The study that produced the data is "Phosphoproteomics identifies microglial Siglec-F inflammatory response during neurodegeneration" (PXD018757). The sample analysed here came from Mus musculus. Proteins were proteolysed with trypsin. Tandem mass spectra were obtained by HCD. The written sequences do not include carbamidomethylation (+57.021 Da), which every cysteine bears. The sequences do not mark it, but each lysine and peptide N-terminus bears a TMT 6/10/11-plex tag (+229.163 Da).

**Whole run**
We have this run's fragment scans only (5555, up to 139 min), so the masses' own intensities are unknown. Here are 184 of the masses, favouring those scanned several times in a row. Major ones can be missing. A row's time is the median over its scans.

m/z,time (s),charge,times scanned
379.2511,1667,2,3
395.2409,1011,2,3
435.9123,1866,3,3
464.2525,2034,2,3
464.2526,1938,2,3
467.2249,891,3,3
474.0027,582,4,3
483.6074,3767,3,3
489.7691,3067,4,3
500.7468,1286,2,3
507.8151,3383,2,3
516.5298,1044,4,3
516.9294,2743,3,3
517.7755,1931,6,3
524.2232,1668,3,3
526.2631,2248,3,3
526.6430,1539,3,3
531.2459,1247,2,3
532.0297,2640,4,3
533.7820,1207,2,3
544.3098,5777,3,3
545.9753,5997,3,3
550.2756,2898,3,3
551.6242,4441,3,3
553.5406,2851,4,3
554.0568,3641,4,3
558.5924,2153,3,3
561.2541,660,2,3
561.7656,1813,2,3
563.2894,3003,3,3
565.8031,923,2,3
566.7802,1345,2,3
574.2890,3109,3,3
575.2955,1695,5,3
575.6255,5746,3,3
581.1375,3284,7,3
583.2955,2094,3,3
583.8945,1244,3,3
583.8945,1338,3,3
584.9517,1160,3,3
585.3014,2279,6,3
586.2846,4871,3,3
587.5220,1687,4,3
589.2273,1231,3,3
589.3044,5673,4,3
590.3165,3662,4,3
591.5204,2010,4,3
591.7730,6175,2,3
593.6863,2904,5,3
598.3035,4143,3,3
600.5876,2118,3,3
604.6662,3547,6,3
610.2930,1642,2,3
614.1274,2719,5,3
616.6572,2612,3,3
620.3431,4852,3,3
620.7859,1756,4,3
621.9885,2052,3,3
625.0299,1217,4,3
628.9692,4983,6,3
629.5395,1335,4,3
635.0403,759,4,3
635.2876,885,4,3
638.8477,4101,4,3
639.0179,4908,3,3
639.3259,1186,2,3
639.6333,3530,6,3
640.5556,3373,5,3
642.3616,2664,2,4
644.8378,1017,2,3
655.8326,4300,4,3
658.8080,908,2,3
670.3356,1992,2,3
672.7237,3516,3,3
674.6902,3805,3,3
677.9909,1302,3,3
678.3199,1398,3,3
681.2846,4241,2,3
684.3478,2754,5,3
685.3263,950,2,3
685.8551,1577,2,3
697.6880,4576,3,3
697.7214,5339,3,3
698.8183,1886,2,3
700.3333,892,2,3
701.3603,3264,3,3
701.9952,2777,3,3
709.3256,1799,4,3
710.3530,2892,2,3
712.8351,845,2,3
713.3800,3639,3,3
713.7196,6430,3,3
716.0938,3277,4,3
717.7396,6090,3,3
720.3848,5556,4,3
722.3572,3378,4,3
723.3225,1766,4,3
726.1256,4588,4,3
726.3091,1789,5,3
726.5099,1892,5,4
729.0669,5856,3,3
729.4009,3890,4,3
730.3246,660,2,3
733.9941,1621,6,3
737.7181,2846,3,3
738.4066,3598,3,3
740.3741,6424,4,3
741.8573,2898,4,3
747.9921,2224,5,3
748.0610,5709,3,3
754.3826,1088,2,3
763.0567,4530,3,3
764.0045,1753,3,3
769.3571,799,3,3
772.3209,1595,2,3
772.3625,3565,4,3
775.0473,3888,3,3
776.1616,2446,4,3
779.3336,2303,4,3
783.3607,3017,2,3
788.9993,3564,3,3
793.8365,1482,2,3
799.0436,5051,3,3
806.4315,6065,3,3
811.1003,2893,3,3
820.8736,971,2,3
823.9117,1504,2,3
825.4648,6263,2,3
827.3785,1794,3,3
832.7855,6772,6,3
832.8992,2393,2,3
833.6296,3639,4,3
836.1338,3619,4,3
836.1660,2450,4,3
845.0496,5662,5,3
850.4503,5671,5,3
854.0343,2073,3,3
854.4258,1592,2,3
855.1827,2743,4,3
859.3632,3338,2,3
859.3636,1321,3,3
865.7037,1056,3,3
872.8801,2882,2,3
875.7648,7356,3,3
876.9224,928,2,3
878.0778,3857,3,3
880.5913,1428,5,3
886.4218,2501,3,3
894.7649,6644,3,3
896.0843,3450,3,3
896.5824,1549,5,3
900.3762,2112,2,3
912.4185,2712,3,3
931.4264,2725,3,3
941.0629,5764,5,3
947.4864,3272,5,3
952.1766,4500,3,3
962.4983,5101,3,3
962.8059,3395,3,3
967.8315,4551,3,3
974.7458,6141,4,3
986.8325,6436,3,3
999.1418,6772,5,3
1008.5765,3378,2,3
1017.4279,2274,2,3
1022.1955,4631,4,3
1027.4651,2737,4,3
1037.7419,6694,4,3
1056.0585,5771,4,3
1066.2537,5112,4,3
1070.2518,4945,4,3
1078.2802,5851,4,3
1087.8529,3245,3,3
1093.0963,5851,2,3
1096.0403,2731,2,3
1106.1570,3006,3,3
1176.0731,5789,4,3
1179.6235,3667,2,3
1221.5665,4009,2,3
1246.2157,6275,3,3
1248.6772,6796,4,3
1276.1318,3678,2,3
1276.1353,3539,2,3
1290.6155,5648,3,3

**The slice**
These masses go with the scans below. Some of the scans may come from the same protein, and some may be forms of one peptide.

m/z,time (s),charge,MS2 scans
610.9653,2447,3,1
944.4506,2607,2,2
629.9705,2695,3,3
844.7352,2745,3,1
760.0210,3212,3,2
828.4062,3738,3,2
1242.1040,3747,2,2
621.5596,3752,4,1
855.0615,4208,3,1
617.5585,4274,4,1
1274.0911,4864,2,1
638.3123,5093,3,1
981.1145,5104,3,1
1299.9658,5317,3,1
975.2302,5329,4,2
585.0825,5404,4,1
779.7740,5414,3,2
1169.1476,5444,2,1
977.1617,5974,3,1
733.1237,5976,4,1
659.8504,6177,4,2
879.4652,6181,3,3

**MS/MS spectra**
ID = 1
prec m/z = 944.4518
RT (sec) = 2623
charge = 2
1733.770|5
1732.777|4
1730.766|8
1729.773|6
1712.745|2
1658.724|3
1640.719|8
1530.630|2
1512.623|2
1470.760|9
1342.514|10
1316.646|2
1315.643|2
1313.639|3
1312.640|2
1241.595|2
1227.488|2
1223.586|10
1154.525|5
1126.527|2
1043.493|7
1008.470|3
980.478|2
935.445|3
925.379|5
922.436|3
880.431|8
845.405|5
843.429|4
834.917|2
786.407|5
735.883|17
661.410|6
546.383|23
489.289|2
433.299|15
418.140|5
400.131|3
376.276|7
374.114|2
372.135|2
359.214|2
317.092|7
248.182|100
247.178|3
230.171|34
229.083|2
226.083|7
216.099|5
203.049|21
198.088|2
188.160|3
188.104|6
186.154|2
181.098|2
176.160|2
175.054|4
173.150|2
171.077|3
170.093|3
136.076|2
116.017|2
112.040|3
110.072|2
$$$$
Peak assignments: 136.076 Y immonium, 230.171 whole tag, 376.276 y(1)+, 433.299 y(2)+, 546.383 y(3)+, 661.410 y(4)+, 935.445 precursor-H2O++, 1512.623 b(11)+
Top candidate: GRSSLY[Phospho]SS[Phospho]DIGK
Certainty: 15%
Not ruled out: GRSS[Phospho]LY[Phospho]SSDIGK 15%; GRS[Phospho]SLY[Phospho]SSDIGK 15%; GRSSLY[Phospho]S[Phospho]SDIGK 10%; something unlisted 45%
Localization is not certain.

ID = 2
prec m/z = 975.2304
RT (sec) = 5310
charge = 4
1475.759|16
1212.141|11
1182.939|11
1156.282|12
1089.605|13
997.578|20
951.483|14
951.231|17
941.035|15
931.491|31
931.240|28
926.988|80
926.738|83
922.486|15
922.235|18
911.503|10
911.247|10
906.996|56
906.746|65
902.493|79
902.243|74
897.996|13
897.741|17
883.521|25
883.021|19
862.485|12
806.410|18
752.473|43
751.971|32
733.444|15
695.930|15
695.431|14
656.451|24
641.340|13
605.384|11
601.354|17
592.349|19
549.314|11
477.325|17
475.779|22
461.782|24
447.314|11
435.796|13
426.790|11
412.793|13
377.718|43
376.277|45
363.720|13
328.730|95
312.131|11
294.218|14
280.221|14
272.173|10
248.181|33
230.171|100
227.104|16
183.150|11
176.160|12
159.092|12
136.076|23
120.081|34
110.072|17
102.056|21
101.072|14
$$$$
Peak assignments: 101.072 Q immonium, 102.056 E immonium, 120.081 F immonium, 230.171 whole tag, 294.218 b(1)++, 328.730 b(2)-H3PO4++, 376.277 y(1)+, 377.718 b(2)++, 426.790 b(4)-H3PO4++, 475.779 b(4)++, 477.325 y(2)+, 549.314 b(5)++, 605.384 y(3)+, 641.340 b(7)-H3PO4++, 656.451 b(2)-H3PO4+, 695.431 y(8)++, 695.930 y(8)++ isotope, 733.444 y(4)+, 751.971 y(9)++, 752.473 y(9)++ isotope, 862.485 y(5)+, 883.021 y(11)++, 883.521 y(11)++ isotope
Top candidate: KS[Phospho]PVFS[Phospho]DEDS[Phospho]DLDFDIGKLEQQTK
Certainty: 99%

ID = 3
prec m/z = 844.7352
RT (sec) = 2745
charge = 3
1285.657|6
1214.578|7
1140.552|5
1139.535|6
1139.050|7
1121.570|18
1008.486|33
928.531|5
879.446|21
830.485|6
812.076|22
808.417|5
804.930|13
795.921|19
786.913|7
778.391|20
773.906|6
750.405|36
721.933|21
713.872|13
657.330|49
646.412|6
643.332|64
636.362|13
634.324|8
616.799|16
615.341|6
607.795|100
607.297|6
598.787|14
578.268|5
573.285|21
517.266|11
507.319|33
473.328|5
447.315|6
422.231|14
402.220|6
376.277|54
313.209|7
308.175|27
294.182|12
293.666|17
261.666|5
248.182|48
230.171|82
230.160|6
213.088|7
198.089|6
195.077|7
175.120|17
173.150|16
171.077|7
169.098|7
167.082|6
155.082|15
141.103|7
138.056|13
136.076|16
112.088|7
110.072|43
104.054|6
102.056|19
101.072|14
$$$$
Peak assignments: 102.056 E immonium, 104.054 M immonium, 112.088 R-NH3 immonium, 230.171 whole tag, 308.175 b(3)++, 376.277 y(1)+, 422.231 b(5)++, 507.319 y(2)+, 573.285 b(8)++, 607.795 b(9)-H3PO4++, 615.341 b(3)+, 636.362 y(3)+, 657.330 b(10)-H3PO4++, 713.872 b(11)-H3PO4++, 750.405 y(4)+, 778.391 b(12)-H3PO4++, 812.076 precursor-H3PO4+++, 879.446 y(5)+, 1008.486 y(6)+, 1121.570 y(7)+, 1214.578 b(9)-H3PO4+
Top candidate: NRDVEMGNS[Phospho]VIEENEMK
Certainty: 99%

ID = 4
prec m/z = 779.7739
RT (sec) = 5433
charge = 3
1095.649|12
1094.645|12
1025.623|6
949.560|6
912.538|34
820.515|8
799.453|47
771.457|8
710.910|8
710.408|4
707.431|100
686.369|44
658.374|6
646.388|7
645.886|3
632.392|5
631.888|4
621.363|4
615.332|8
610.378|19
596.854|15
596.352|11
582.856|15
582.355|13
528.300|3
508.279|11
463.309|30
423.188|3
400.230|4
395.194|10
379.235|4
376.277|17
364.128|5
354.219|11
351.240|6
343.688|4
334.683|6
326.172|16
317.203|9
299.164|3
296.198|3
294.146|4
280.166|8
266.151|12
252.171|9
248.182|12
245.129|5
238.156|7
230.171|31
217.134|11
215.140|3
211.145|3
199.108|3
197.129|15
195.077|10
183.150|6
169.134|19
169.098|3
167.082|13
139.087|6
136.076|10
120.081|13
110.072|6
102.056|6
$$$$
Peak assignments: 102.056 E immonium, 120.081 F immonium, 169.134 internal PV-CO, 183.150 internal IP-CO, 197.129 internal PV, 211.145 internal IP, 217.134 internal PF-CO, 230.171 whole tag, 245.129 internal PF, 317.203 b(1)+, 326.172 internal PVE, 354.219 y(4)++, 364.128 internal S[Phospho]PV, 376.277 y(1)+, 463.309 y(2)+, 528.300 b(3)+, 610.378 y(3)+, 615.332 b(4)+, 658.374 a(5)+, 686.369 b(5)+, 707.431 y(4)+, 771.457 a(6)+, 799.453 b(6)+, 820.515 y(5)+, 912.538 b(7)+, 949.560 y(6)+, 1025.623 b(8)+, 1094.645 b(9)-H3PO4+, 1095.649 b(9)-H3PO4+ isotope
Top candidate: SPNSAILLS[Phospho]PVEIPFSK
Certainty: 99%

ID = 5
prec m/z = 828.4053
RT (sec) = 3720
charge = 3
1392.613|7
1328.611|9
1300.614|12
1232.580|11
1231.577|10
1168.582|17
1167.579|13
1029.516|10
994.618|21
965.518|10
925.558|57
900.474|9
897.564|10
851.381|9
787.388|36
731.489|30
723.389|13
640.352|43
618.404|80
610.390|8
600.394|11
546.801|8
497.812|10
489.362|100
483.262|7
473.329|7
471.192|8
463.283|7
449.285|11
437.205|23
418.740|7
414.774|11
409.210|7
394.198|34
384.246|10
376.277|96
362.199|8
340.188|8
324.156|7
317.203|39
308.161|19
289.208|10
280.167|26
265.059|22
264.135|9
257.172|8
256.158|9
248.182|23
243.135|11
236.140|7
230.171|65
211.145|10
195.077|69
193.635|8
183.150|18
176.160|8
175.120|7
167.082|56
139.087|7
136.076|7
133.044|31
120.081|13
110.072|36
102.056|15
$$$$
Peak assignments: 102.056 E immonium, 133.044 C(cam) immonium, 183.150 internal PL-CO, 211.145 internal PL, 230.171 whole tag, 243.135 internal LE, 265.059 internal PS[Phospho], 289.208 a(1)+, 317.203 b(1)+, 324.156 internal PPE, 340.188 internal PLE, 376.277 y(1)+, 414.774 y(5)++, 449.285 y(6)-H3PO4++, 471.192 internal PPEM[Oxidation], 489.362 y(2)+, 497.812 y(7)-H3PO4++, 546.801 y(7)++, 600.394 y(3)-H2O+, 618.404 y(3)+, 640.352 b(4)+, 723.389 b(5)-CH4SO+, 731.489 y(4)+, 787.388 b(5)+, 897.564 y(6)-H3PO4+, 900.474 b(6)+, 965.518 b(7)-CH4SO+, 994.618 y(7)-H3PO4+, 1029.516 b(7)+, 1167.579 b(9)-CH4SO+, 1168.582 b(9)-CH4SO+ isotope, 1231.577 b(9)+, 1232.580 b(9)+ isotope
Top candidate: SPPEM[Oxidation]LESDCPS[Phospho]PLELK
Certainty: 99%

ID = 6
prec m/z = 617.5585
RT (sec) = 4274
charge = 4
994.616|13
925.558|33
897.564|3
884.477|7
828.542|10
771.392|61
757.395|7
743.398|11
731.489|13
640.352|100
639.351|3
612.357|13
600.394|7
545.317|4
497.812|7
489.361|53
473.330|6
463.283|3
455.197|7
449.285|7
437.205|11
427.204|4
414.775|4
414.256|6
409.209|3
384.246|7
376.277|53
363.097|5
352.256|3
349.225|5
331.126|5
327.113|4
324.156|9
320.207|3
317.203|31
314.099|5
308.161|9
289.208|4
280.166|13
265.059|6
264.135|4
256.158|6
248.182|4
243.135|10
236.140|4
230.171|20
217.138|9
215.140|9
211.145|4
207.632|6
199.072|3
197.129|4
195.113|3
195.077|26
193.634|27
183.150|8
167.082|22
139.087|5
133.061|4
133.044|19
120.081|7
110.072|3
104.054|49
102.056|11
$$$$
Against scan 5, this peptide measures about 15.99 Da lighter. Recurring here: scan 5's b(1)+, b(4)+, y(1)+, y(2)+, y(4)+ and y(5)++. Shifted by that mass: that scan's b(5)+ to 771.392, b(6)+ to 884.477.
Peak assignments: 102.056 E immonium, 104.054 M immonium, 133.044 C(cam) immonium, 183.150 internal PL-CO, 195.113 internal PP, 211.145 internal PL, 215.140 internal LE-CO, 230.171 whole tag, 243.135 internal LE, 265.059 internal PS[Phospho], 289.208 a(1)+, 317.203 b(1)+, 324.156 internal PPE, 363.097 internal SDC, 376.277 y(1)+, 414.256 b(2)+, 414.775 y(5)++, 449.285 y(6)-H3PO4++, 455.197 internal PPEM, 489.361 y(2)+, 497.812 y(7)-H3PO4++, 600.394 y(3)-H2O+, 612.357 a(4)+, 640.352 b(4)+, 731.489 y(4)+, 743.398 a(5)+, 771.392 b(5)+, 828.542 y(5)+, 884.477 b(6)+, 897.564 y(6)-H3PO4+, 994.616 y(7)-H3PO4+
Top candidate: SPPEMLESDCPS[Phospho]PLELK
Certainty: 99%

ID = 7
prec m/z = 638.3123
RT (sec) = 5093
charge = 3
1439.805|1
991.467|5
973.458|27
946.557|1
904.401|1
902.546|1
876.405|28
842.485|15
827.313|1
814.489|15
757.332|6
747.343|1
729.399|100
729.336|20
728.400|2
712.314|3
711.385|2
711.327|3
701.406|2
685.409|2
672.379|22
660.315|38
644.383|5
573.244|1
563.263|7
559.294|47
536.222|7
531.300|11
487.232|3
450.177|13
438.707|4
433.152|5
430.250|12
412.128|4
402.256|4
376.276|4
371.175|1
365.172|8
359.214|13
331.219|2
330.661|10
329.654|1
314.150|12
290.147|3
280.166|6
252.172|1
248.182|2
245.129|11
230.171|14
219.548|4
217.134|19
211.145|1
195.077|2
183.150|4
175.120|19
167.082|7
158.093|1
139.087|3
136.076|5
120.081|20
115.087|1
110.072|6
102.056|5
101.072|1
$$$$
Peak assignments: 102.056 E immonium, 120.081 F immonium, 158.093 y(1)-NH3+, 175.120 y(1)+, 183.150 internal LP-CO, 211.145 internal LP, 217.134 internal PF-CO, 230.171 whole tag, 245.129 internal PF, 290.147 y(2)+, 330.661 y(5)++, 331.219 a(1)+, 359.214 b(1)+, 365.172 y(6)-H3PO4++, 371.175 internal PLC, 402.256 a(2)+, 412.128 internal PFS[Phospho], 430.250 b(2)+, 433.152 y(3)-NH3+, 438.707 y(7)-H3PO4++, 450.177 y(3)+, 487.232 y(8)-H3PO4++, 531.300 a(3)+, 536.222 y(8)++, 559.294 b(3)+, 563.263 y(4)+, 644.383 a(4)+, 660.315 y(5)+, 672.379 b(4)+, 701.406 a(5)+, 711.385 b(5)-H2O+, 729.336 y(6)-H3PO4+, 729.399 b(5)+, 814.489 a(6)+, 827.313 y(6)+, 842.485 b(6)+, 876.405 y(7)-H3PO4+, 973.458 y(8)-H3PO4+
Top candidate: EAELGLPFS[Phospho]PLCDR
Certainty: 99%

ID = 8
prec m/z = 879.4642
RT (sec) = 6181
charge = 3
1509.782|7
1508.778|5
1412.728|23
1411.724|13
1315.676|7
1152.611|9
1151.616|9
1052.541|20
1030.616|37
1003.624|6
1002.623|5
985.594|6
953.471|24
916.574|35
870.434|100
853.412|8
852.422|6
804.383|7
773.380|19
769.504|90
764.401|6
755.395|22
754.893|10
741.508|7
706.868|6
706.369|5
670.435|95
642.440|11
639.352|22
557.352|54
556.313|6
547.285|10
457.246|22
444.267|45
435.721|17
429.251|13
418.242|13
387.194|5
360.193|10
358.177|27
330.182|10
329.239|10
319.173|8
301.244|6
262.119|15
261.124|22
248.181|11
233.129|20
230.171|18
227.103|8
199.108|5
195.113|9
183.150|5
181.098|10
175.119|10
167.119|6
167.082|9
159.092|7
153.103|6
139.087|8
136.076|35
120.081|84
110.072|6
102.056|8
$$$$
Peak assignments: 102.056 E immonium, 120.081 F immonium, 136.076 Y immonium, 167.119 internal PP-CO, 175.119 y(1)+, 195.113 internal PP, 199.108 internal PE-CO, 227.103 internal PE, 230.171 whole tag, 233.129 internal PY-CO, 261.124 internal PY, 262.119 internal FN, 301.244 a(1)+, 319.173 y(3)+, 329.239 b(1)+, 358.177 internal PPY, 360.193 internal PYV, 387.194 y(7)++, 418.242 y(4)+, 435.721 y(8)++, 444.267 b(2)+, 457.246 internal PPYV, 547.285 y(5)+, 556.313 internal PPYVV, 557.352 b(3)+, 642.440 a(4)+, 670.435 b(4)+, 706.369 y(13)-H3PO4++, 706.868 y(13)-H3PO4++ isotope, 741.508 a(5)+, 754.893 y(14)-H3PO4++, 769.504 b(5)+, 773.380 y(7)+, 852.422 y(8)-H2O+, 853.412 y(8)-NH3+, 870.434 y(8)+, 916.574 b(6)+, 953.471 y(9)-H3PO4+, 1002.623 a(7)+, 1003.624 a(7)+ isotope, 1030.616 b(7)+, 1052.541 y(10)-H3PO4+, 1151.616 y(11)-H3PO4+, 1152.611 y(11)-H3PO4+ isotope, 1411.724 y(13)-H3PO4+, 1508.778 y(14)-H3PO4+, 1509.782 y(14)-H3PO4+ isotope
Top candidate: VDLLVFNPPYVVT[Phospho]PPEEVGSR
Certainty: 99%

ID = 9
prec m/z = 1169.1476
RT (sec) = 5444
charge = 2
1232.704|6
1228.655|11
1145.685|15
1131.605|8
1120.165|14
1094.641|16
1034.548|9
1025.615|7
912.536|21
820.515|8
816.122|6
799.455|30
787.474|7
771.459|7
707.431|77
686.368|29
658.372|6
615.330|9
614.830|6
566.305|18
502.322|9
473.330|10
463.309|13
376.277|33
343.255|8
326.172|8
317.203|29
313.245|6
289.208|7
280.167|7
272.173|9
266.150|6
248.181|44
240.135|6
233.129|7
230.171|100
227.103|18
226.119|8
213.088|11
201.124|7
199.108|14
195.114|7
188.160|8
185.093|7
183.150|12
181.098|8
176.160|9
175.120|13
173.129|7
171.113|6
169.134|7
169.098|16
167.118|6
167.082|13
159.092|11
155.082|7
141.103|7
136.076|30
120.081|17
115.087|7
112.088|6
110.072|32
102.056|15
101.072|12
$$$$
The same neutral mass as scan 4, in a different charge state and at about the same time. Recurring here: scan 4's b(5)+, b(6)+, b(7)+, b(8)+, y(1)+, y(2)+, y(4)+ and y(5)+.
Peak assignments: 102.056 E immonium, 120.081 F immonium, 230.171 whole tag, 289.208 a(1)+, 317.203 b(1)+, 326.172 internal PVE, 376.277 y(1)+, 463.309 y(2)+, 615.330 b(4)+, 658.372 a(5)+, 686.368 b(5)+, 707.431 y(4)+, 771.459 a(6)+, 799.455 b(6)+, 820.515 y(5)+, 912.536 b(7)+, 1025.615 b(8)+, 1094.641 b(9)-H3PO4+, 1120.165 precursor-H3PO4++, 1145.685 y(8)+
Top candidate: SPNSAILLS[Phospho]PVEIPFSK
Certainty: 99%

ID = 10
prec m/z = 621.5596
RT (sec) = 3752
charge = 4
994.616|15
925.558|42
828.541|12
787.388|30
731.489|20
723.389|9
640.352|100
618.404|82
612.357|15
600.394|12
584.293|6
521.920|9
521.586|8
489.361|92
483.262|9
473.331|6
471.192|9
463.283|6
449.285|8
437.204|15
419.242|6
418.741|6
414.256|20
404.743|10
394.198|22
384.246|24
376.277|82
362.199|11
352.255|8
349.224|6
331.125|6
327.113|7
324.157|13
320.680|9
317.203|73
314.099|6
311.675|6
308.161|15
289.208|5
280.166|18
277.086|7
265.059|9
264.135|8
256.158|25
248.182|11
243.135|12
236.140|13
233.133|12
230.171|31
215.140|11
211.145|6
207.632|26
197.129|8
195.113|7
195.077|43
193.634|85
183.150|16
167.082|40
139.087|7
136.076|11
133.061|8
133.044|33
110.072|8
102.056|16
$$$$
The same neutral mass as scan 5, in a different charge state. Shared peaks include scan 5's b(1)+, b(4)+, b(5)+, y(1)+, y(2)+, y(3)+ and y(4)+.
Peak assignments: 102.056 E immonium, 133.044 C(cam) immonium, 183.150 internal PL-CO, 195.113 internal PP, 211.145 internal PL, 215.140 internal LE-CO, 230.171 whole tag, 243.135 internal LE, 265.059 internal PS[Phospho], 277.086 internal EM[Oxidation], 289.208 a(1)+, 317.203 b(1)+, 324.157 internal PPE, 376.277 y(1)+, 414.256 b(2)+, 449.285 y(6)-H3PO4++, 471.192 internal PPEM[Oxidation], 489.361 y(2)+, 600.394 y(3)-H2O+, 612.357 a(4)+, 618.404 y(3)+, 640.352 b(4)+, 723.389 b(5)-CH4SO+, 731.489 y(4)+, 787.388 b(5)+, 828.541 y(5)+, 994.616 y(7)-H3PO4+
Top candidate: SPPEM[Oxidation]LESDCPS[Phospho]PLELK
Certainty: 98%

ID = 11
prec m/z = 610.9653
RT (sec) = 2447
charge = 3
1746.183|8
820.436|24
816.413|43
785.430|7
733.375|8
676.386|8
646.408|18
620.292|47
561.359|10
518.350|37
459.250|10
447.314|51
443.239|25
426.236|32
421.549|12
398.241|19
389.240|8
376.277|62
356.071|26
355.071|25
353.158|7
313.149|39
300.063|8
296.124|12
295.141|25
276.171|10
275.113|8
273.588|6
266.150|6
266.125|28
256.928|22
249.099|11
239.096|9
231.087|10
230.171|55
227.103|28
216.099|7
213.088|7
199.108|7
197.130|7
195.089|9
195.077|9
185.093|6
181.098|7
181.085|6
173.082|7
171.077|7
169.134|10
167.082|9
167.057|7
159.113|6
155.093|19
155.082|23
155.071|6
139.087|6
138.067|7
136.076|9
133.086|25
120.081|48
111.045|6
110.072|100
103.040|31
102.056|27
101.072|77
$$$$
Peak assignments: 230.171 whole tag, 376.277 y(1)+, 447.314 y(2)+, 459.250 y(7)++, 561.359 y(3)+, 620.292 b(4)+, 676.386 y(4)+, 733.375 b(5)+, 816.413 b(6)-H3PO4+, 820.436 y(6)+
Top candidate: SGMDLT[Phospho]PGSDNAK
Certainty: 99%

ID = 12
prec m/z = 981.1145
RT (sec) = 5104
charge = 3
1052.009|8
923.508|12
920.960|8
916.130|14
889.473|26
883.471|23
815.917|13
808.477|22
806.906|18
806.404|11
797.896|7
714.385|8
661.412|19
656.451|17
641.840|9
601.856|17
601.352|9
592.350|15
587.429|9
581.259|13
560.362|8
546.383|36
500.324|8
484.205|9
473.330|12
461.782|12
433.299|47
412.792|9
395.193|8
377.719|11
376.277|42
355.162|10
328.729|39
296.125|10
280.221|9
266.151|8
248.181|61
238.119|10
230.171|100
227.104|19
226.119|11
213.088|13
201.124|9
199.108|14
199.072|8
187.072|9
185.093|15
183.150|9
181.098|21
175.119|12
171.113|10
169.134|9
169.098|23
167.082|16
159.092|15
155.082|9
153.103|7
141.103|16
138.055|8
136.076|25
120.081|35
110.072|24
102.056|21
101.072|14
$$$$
Peak assignments: 102.056 E immonium, 120.081 F immonium, 230.171 whole tag, 328.729 b(2)-H3PO4++, 376.277 y(1)+, 377.719 b(2)++, 433.299 y(2)+, 500.324 b(5)-H3PO4++, 546.383 y(3)+, 587.429 b(1)+, 656.451 b(2)-H3PO4+, 661.412 y(4)+, 808.477 y(5)+, 923.508 y(6)+
Top candidate: KS[Phospho]PVFS[Phospho]DEDS[Phospho]DLDFDIGK
Certainty: 99%

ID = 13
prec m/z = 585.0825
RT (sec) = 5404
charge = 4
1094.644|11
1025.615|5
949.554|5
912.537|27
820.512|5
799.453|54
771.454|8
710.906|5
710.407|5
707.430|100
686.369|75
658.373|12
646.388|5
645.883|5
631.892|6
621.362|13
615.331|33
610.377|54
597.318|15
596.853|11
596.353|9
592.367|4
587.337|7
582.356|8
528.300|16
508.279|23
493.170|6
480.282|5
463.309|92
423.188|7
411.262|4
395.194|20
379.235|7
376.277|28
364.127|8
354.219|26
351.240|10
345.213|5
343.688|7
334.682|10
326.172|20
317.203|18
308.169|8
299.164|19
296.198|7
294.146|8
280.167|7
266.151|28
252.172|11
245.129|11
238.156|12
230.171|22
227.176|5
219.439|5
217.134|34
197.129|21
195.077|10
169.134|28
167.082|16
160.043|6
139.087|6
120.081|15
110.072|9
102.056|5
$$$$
The same neutral mass as scan 4, in a different charge state and at about the same time. Recurring here: scan 4's b(8)+, y(1)+, y(2)+, y(3)+, y(4)+, y(4)++, y(5)+ and y(6)+.
Peak assignments: 102.056 E immonium, 120.081 F immonium, 169.134 internal PV-CO, 197.129 internal PV, 217.134 internal PF-CO, 227.176 internal IL, 230.171 whole tag, 245.129 internal PF, 317.203 b(1)+, 326.172 internal PVE, 345.213 y(4)-H2O++, 354.219 y(4)++, 364.127 internal S[Phospho]PV, 376.277 y(1)+, 463.309 y(2)+, 493.170 internal S[Phospho]PVE, 528.300 b(3)+, 587.337 a(4)+, 592.367 y(3)-H2O+, 597.318 b(4)-H2O+, 610.377 y(3)+, 615.331 b(4)+, 658.373 a(5)+, 686.369 b(5)+, 707.430 y(4)+, 771.454 a(6)+, 799.453 b(6)+, 820.512 y(5)+, 912.537 b(7)+, 949.554 y(6)+, 1025.615 b(8)+, 1094.644 b(9)-H3PO4+
Top candidate: SPNSAILLS[Phospho]PVEIPFSK
Certainty: 99%

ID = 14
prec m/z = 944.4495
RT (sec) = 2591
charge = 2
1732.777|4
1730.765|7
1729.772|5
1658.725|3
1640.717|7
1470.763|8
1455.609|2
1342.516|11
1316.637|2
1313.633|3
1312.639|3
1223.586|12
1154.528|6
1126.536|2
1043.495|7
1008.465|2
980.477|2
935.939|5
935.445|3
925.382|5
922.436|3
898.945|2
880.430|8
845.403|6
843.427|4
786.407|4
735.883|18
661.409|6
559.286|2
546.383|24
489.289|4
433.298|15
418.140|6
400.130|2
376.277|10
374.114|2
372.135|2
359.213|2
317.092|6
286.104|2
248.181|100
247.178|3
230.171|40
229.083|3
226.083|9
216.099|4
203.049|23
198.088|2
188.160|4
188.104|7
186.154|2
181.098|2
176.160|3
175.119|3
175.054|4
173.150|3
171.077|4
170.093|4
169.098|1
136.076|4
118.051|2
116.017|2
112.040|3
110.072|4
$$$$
Peak assignments: 136.076 Y immonium, 230.171 whole tag, 376.277 y(1)+, 433.298 y(2)+, 546.383 y(3)+, 661.409 y(4)+, 935.445 precursor-H2O++, 935.939 precursor-NH3++, 1455.609 b(10)+
Top candidate: GRSSLY[Phospho]SS[Phospho]DIGK
Certainty: 25%
Not ruled out: GRSS[Phospho]LY[Phospho]SSDIGK 10%; GRS[Phospho]SLY[Phospho]SSDIGK 10%; GRSSLY[Phospho]S[Phospho]SDIGK 10%; something unlisted 45%
Localization is not certain.

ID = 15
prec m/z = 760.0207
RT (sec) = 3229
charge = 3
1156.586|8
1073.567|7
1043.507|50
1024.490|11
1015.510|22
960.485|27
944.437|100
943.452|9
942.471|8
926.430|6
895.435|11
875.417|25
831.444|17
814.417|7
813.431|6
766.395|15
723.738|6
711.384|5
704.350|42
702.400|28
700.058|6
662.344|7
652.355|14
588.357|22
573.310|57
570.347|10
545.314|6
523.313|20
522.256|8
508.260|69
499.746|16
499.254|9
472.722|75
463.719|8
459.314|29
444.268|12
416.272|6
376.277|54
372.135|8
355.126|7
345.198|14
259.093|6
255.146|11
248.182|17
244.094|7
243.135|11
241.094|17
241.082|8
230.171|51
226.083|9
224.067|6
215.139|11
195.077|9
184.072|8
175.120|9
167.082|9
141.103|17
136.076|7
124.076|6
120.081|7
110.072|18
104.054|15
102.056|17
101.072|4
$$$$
Peak assignments: 102.056 E immonium, 104.054 M immonium, 215.139 internal IE-CO, 226.083 internal EN-H2O, 230.171 whole tag, 241.082 internal EE-H2O, 243.135 internal IE, 244.094 internal EN, 259.093 internal EE, 345.198 b(1)+, 376.277 y(1)+, 416.272 a(2)+, 444.268 b(2)+, 459.314 y(2)-CH4SO+, 523.313 y(2)+, 545.314 a(3)+, 573.310 b(3)+, 588.357 y(3)-CH4SO+, 652.355 y(3)+, 702.400 y(4)-CH4SO+, 704.350 b(4)+, 766.395 y(4)+, 831.444 y(5)-CH4SO+, 875.417 b(6)+, 895.435 y(5)+, 944.437 b(7)-H3PO4+, 960.485 y(6)-CH4SO+, 1024.490 y(6)+, 1043.507 b(8)-H3PO4+, 1073.567 y(7)-CH4SO+, 1156.586 b(9)-H3PO4+
Top candidate: DVEMGNS[Phospho]VIEENEM[Oxidation]K
Certainty: 99%

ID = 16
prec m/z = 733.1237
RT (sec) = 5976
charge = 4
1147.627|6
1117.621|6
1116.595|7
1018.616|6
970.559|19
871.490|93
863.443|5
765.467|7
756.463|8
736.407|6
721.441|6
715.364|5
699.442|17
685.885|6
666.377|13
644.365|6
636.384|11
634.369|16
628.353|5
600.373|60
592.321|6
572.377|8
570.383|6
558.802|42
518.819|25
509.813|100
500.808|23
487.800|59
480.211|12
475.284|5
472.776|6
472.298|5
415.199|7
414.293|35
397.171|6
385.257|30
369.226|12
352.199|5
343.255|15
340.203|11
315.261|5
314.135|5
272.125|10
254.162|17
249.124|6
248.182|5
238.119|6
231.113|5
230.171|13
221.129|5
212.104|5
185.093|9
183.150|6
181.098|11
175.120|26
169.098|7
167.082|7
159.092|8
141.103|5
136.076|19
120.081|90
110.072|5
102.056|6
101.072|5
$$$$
Peak assignments: 120.081 F immonium, 159.092 W immonium, 175.120 y(1)+, 221.129 internal FT-CO, 230.171 whole tag, 231.113 internal FT-H2O, 249.124 internal FT, 254.162 internal PR, 272.125 internal VGD, 314.135 internal PTD, 315.261 a(1)+, 343.255 b(1)+, 385.257 y(3)+, 414.293 b(2)+, 509.813 y(9)-H3PO4++, 558.802 y(9)++, 572.377 a(3)+, 600.373 b(3)+, 666.377 y(12)-H3PO4++, 699.442 b(4)+, 715.364 y(12)++, 756.463 b(5)+, 765.467 y(7)-H3PO4+, 863.443 y(7)+, 871.490 b(6)+, 970.559 b(7)+, 1018.616 y(9)-H3PO4+, 1116.595 y(9)+, 1117.621 b(8)+
Top candidate: LAWVGDVFTTT[Phospho]PTDPRPLTS[Phospho]PLR
Certainty: 50%
Not ruled out: LAWVGDVFTTT[Phospho]PTDPRPLT[Phospho]SPLR 25%; LAWVGDVFTT[Phospho]TPTDPRPLTS[Phospho]PLR 5%; LAWVGDVFT[Phospho]TTPTDPRPLTS[Phospho]PLR 5%
Localization is not certain.

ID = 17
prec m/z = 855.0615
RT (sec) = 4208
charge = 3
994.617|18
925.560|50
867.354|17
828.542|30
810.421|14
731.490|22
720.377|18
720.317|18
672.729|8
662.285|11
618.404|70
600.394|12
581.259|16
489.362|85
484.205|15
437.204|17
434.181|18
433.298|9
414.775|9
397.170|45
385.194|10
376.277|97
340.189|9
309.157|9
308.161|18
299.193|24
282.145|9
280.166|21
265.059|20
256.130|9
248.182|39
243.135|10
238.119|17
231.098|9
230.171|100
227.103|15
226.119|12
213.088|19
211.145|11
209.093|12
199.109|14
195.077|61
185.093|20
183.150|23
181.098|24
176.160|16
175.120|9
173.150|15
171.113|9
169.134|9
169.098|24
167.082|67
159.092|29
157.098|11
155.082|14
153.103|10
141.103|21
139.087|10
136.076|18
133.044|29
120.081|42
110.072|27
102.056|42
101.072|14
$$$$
Compared with scan 10, the neutral mass is about 79.95 Da heavier. Recurring here: scan 10's y(1)+, y(2)+, y(3)+, y(4)+ and y(5)+. Moved by the same mass: scan 10's b(4)+ to 720.317, b(5)+ to 867.354.
Peak assignments: 102.056 E immonium, 133.044 C(cam) immonium, 230.171 whole tag, 340.189 internal PLE, 376.277 y(1)+, 397.170 b(1)+, 414.775 y(5)++, 489.362 y(2)+, 600.394 y(3)-H2O+, 618.404 y(3)+, 720.317 b(4)+, 731.490 y(4)+, 828.542 y(5)+, 867.354 b(5)+, 994.617 y(7)-H3PO4+
Top candidate: S[Phospho]PPEM[Oxidation]LESDCPS[Phospho]PLELK
Certainty: 90%
Not ruled out: S[Phospho]PPEM[Oxidation]LES[Phospho]DCPSPLELK 10%
Localization is not certain.

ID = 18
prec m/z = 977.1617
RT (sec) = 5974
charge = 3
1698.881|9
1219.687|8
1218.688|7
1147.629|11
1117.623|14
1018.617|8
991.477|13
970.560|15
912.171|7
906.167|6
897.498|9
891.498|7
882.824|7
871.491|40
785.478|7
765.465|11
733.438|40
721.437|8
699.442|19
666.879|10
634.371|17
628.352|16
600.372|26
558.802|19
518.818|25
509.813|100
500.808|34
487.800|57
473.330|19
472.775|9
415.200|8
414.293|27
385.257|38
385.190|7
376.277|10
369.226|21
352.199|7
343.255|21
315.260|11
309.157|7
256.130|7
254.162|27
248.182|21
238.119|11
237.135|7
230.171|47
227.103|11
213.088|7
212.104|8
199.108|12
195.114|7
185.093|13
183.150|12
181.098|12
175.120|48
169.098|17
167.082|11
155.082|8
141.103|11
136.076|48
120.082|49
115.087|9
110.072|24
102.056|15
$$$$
Peak assignments: 120.082 F immonium, 175.120 y(1)+, 230.171 whole tag, 315.260 a(1)+, 343.255 b(1)+, 385.257 y(3)+, 414.293 b(2)+, 509.813 y(9)-H3PO4++, 558.802 y(9)++, 600.372 b(3)+, 699.442 b(4)+, 765.465 y(7)-H3PO4+, 871.491 b(6)+, 970.560 b(7)+, 1018.617 y(9)-H3PO4+, 1117.623 b(8)+
Top candidate: LAWVGDVFTTT[Phospho]PTDPRPLTS[Phospho]PLR
Certainty: 50%
Not ruled out: LAWVGDVFTTTPT[Phospho]DPRPLTS[Phospho]PLR 20%; LAWVGDVFTT[Phospho]TPTDPRPLTS[Phospho]PLR 20%
Localization is not certain.

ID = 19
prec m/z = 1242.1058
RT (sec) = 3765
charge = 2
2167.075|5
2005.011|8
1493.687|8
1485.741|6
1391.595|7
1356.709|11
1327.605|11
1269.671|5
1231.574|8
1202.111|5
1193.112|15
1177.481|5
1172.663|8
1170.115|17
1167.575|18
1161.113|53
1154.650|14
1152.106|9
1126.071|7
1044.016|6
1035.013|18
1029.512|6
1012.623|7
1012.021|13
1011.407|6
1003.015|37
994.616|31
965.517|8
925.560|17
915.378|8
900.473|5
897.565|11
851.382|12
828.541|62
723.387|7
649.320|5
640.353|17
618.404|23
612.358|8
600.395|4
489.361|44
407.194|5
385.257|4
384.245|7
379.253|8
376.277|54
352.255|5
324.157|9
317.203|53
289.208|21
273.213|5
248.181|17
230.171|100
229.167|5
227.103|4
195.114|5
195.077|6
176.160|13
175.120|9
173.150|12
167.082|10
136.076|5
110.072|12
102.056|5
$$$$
Same neutral mass as scan 5, in a different charge state. Shared peaks include scan 5's b(1)+, b(4)+, b(6)+, b(7)+, b(9)+, y(1)+, y(2)+ and y(3)+.
Peak assignments: 102.056 E immonium, 195.114 internal PP, 227.103 internal PE, 230.171 whole tag, 289.208 a(1)+, 317.203 b(1)+, 324.157 internal PPE, 376.277 y(1)+, 489.361 y(2)+, 600.395 y(3)-H2O+, 612.358 a(4)+, 618.404 y(3)+, 640.353 b(4)+, 723.387 b(5)-CH4SO+, 828.541 y(5)+, 897.565 y(6)-H3PO4+, 900.473 b(6)+, 965.517 b(7)-CH4SO+, 994.616 y(7)-H3PO4+, 1029.512 b(7)+, 1035.013 y(16)-H3PO4++, 1154.650 y(8)-H3PO4+, 1167.575 b(9)-CH4SO+, 1193.112 precursor-H3PO4++, 1231.574 b(9)+, 1269.671 y(9)-H3PO4+, 1327.605 b(10)-CH4SO+, 1356.709 y(10)-H3PO4+, 1391.595 b(10)+, 1485.741 y(11)-H3PO4+
Top candidate: SPPEM[Oxidation]LESDCPS[Phospho]PLELK
Certainty: 99%

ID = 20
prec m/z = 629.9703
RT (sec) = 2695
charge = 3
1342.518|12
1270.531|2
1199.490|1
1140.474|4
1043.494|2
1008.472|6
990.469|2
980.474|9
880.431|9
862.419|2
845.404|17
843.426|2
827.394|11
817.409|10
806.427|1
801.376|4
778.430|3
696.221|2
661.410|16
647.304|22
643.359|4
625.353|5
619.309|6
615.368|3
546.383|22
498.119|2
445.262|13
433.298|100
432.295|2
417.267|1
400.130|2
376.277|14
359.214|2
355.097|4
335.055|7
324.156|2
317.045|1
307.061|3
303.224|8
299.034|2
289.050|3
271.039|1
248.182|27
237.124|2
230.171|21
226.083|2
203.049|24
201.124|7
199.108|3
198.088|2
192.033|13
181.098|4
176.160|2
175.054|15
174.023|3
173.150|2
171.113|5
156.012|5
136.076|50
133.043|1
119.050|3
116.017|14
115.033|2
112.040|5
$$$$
Peak assignments: 136.076 Y immonium, 230.171 whole tag, 376.277 y(1)+, 433.298 y(2)+, 546.383 y(3)+, 661.410 y(4)+, 1140.474 b(7)+
Top candidate: GRSSLY[Phospho]S[Phospho]SDIGK
Certainty: 25%
Not ruled out: GRSSLY[Phospho]SS[Phospho]DIGK 20%; GRSS[Phospho]LY[Phospho]SSDIGK 20%; GRS[Phospho]SLY[Phospho]SSDIGK 10%; something unlisted 25%
Localization is not certain.

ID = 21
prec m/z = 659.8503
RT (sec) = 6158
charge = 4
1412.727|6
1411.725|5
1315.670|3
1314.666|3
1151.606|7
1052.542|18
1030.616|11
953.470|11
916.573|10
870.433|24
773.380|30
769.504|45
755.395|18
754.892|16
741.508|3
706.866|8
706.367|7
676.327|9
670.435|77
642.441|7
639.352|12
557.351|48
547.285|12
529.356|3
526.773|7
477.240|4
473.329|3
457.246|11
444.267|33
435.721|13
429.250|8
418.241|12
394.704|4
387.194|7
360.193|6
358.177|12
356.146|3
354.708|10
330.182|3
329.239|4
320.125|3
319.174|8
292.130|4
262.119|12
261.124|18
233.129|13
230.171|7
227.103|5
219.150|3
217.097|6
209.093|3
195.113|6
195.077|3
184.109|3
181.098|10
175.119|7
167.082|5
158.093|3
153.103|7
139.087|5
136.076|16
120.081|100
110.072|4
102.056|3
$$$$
Same neutral mass as scan 8, at another charge and at about the same time. The peaks in common include scan 8's y(1)+, y(3)+, y(4)+, y(5)+, y(7)+, y(7)++, y(8)+ and y(8)++.
Peak assignments: 102.056 E immonium, 120.081 F immonium, 136.076 Y immonium, 158.093 y(1)-NH3+, 175.119 y(1)+, 195.113 internal PP, 209.093 internal PE-H2O, 227.103 internal PE, 230.171 whole tag, 233.129 internal PY-CO, 261.124 internal PY, 262.119 internal FN, 319.174 y(3)+, 329.239 b(1)+, 356.146 internal PEE, 358.177 internal PPY, 360.193 internal PYV, 387.194 y(7)++, 418.241 y(4)+, 435.721 y(8)++, 444.267 b(2)+, 457.246 internal PPYV, 477.240 y(9)-H3PO4++, 526.773 y(10)-H3PO4++, 529.356 a(3)+, 547.285 y(5)+, 557.351 b(3)+, 642.441 a(4)+, 670.435 b(4)+, 676.327 y(6)+, 706.367 y(13)-H3PO4++, 706.866 y(13)-H3PO4++ isotope, 741.508 a(5)+, 754.892 y(14)-H3PO4++, 755.395 y(14)-H3PO4++ isotope, 769.504 b(5)+, 773.380 y(7)+, 870.433 y(8)+, 916.573 b(6)+, 953.470 y(9)-H3PO4+, 1030.616 b(7)+, 1052.542 y(10)-H3PO4+, 1151.606 y(11)-H3PO4+, 1314.666 y(12)-H3PO4+, 1315.670 y(12)-H3PO4+ isotope, 1411.725 y(13)-H3PO4+, 1412.727 y(13)-H3PO4+ isotope
Top candidate: VDLLVFNPPYVVT[Phospho]PPEEVGSR
Certainty: 99%

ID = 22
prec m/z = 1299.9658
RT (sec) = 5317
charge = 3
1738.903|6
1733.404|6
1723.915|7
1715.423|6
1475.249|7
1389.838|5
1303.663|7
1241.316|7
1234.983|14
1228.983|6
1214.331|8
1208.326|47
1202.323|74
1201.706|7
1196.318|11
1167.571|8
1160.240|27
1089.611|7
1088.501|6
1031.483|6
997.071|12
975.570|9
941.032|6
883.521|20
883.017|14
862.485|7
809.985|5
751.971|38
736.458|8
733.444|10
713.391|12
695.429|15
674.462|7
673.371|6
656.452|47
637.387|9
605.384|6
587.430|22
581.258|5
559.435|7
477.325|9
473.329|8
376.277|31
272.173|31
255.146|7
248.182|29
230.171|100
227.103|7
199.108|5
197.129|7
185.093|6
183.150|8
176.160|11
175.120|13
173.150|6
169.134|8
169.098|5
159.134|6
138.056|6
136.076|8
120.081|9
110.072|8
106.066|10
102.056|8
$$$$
Peak assignments: 102.056 E immonium, 120.081 F immonium, 230.171 whole tag, 376.277 y(1)+, 477.325 y(2)+, 559.435 a(1)+, 587.430 b(1)+, 605.384 y(3)+, 656.452 b(2)-H3PO4+, 695.429 y(8)++, 733.444 y(4)+, 751.971 y(9)++, 862.485 y(5)+, 883.017 y(11)++, 883.521 y(11)++ isotope, 975.570 y(6)+, 997.071 y(13)++
Top candidate: KS[Phospho]PVFS[Phospho]DEDS[Phospho]DLDFDIGKLEQQTK
Certainty: 25%
Not ruled out: something unlisted 75%

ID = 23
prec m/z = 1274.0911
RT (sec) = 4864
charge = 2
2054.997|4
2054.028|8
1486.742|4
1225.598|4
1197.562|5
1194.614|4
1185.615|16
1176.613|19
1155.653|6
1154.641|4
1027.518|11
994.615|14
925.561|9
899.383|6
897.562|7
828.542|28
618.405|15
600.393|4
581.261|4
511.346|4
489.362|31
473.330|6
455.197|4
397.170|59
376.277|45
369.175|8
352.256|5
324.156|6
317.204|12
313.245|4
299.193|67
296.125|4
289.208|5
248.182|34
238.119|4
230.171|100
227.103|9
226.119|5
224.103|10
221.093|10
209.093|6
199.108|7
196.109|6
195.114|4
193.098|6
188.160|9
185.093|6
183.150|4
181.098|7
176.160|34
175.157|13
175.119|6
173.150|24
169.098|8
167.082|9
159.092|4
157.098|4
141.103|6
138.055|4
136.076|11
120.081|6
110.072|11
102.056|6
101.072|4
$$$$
Against scan 6, the neutral mass is about 79.96 Da heavier. Shared peaks include scan 6's y(1)+, y(2)+ and y(5)+. Shifted by that mass: that scan's b(1)+ to 397.170.
Peak assignments: 102.056 E immonium, 230.171 whole tag, 324.156 internal PPE, 369.175 a(1)+, 376.277 y(1)+, 397.170 b(1)+, 455.197 internal PPEM, 489.362 y(2)+, 600.393 y(3)-H2O+, 618.405 y(3)+, 828.542 y(5)+, 897.562 y(6)-H3PO4+, 994.615 y(7)-H3PO4+, 1154.641 y(8)-H3PO4+, 1155.653 y(8)-H3PO4+ isotope, 1197.562 b(9)-H3PO4+
Top candidate: S[Phospho]PPEMLESDCPS[Phospho]PLELK
Certainty: 80%
Not ruled out: SPPEMLES[Phospho]DCPS[Phospho]PLELK 15%
Localization is not certain.

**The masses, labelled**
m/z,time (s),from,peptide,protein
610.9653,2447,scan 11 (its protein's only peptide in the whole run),SGMDLT[Phospho]PGSDNAK,Astn1 (rests on one peptide)
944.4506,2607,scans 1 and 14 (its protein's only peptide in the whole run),GRSSLY[Phospho]SS[Phospho]DIGK (only a guess),"Dhtkd1, if the peptide is right (rests on one peptide)"
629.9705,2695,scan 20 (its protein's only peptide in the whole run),GRSSLY[Phospho]S[Phospho]SDIGK (only a guess),"Dhtkd1, if the peptide is right (rests on one peptide)"
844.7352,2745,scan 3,NRDVEMGNS[Phospho]VIEENEMK,Slc1a3
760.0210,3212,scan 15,DVEMGNS[Phospho]VIEENEM[Oxidation]K,Slc1a3
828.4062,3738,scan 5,SPPEM[Oxidation]LESDCPS[Phospho]PLELK,Pde1b
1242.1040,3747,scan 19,SPPEM[Oxidation]LESDCPS[Phospho]PLELK,Pde1b
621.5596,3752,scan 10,SPPEM[Oxidation]LESDCPS[Phospho]PLELK,Pde1b
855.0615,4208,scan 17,S[Phospho]PPEM[Oxidation]LESDCPS[Phospho]PLELK (site uncertain),Pde1b
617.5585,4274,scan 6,SPPEMLESDCPS[Phospho]PLELK,Pde1b
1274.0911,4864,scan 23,S[Phospho]PPEMLESDCPS[Phospho]PLELK (site uncertain),Pde1b
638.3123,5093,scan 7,EAELGLPFS[Phospho]PLCDR,Pde1b (or a close relative)
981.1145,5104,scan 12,KS[Phospho]PVFS[Phospho]DEDS[Phospho]DLDFDIGK,Mphosph10
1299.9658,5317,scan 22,KS[Phospho]PVFS[Phospho]DEDS[Phospho]DLDFDIGKLEQQTK (only a guess),"Mphosph10, if the peptide is right"
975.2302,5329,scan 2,KS[Phospho]PVFS[Phospho]DEDS[Phospho]DLDFDIGKLEQQTK,Mphosph10
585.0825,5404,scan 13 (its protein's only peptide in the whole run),SPNSAILLS[Phospho]PVEIPFSK,Sybu (rests on one peptide)
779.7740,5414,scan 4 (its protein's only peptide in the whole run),SPNSAILLS[Phospho]PVEIPFSK,Sybu (rests on one peptide)
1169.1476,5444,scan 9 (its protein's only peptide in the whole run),SPNSAILLS[Phospho]PVEIPFSK,Sybu (rests on one peptide)
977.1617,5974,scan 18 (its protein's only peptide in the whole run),LAWVGDVFTTT[Phospho]PTDPRPLTS[Phospho]PLR (site uncertain),Prrc2a (rests on one peptide)
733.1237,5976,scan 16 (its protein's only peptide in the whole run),LAWVGDVFTTT[Phospho]PTDPRPLTS[Phospho]PLR (site uncertain),Prrc2a (rests on one peptide)
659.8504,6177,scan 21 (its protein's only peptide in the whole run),VDLLVFNPPYVVT[Phospho]PPEEVGSR,Hemk2 (rests on one peptide)
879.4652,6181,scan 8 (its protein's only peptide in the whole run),VDLLVFNPPYVVT[Phospho]PPEEVGSR,Hemk2 (rests on one peptide)

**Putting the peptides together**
- Scans 2 and 12: 2 peptides of U3 small nucleolar ribonucleoprotein protein MPP10 (Mphosph10, Q810V0). These scans cover residues 163-186 of its 681 residues. Scan 22 may belong here too.
- Scans 3 and 15: 2 peptides of Excitatory amino acid transporter 1 (Slc1a3, P56564). These scans cover residues 504-520 of its 543 residues.
- Scans 5, 6, 7, 10, 17, 19 and 23: 2 peptides of Dual specificity calcium/calmodulin-dependent 3',5'-cyclic nucleotide phosphodiesterase 1B (Pde1b, Q01065). These scans cover residues 7-23 and 398-411 of its 535 residues. 1 of the peptides could also come from a close relative.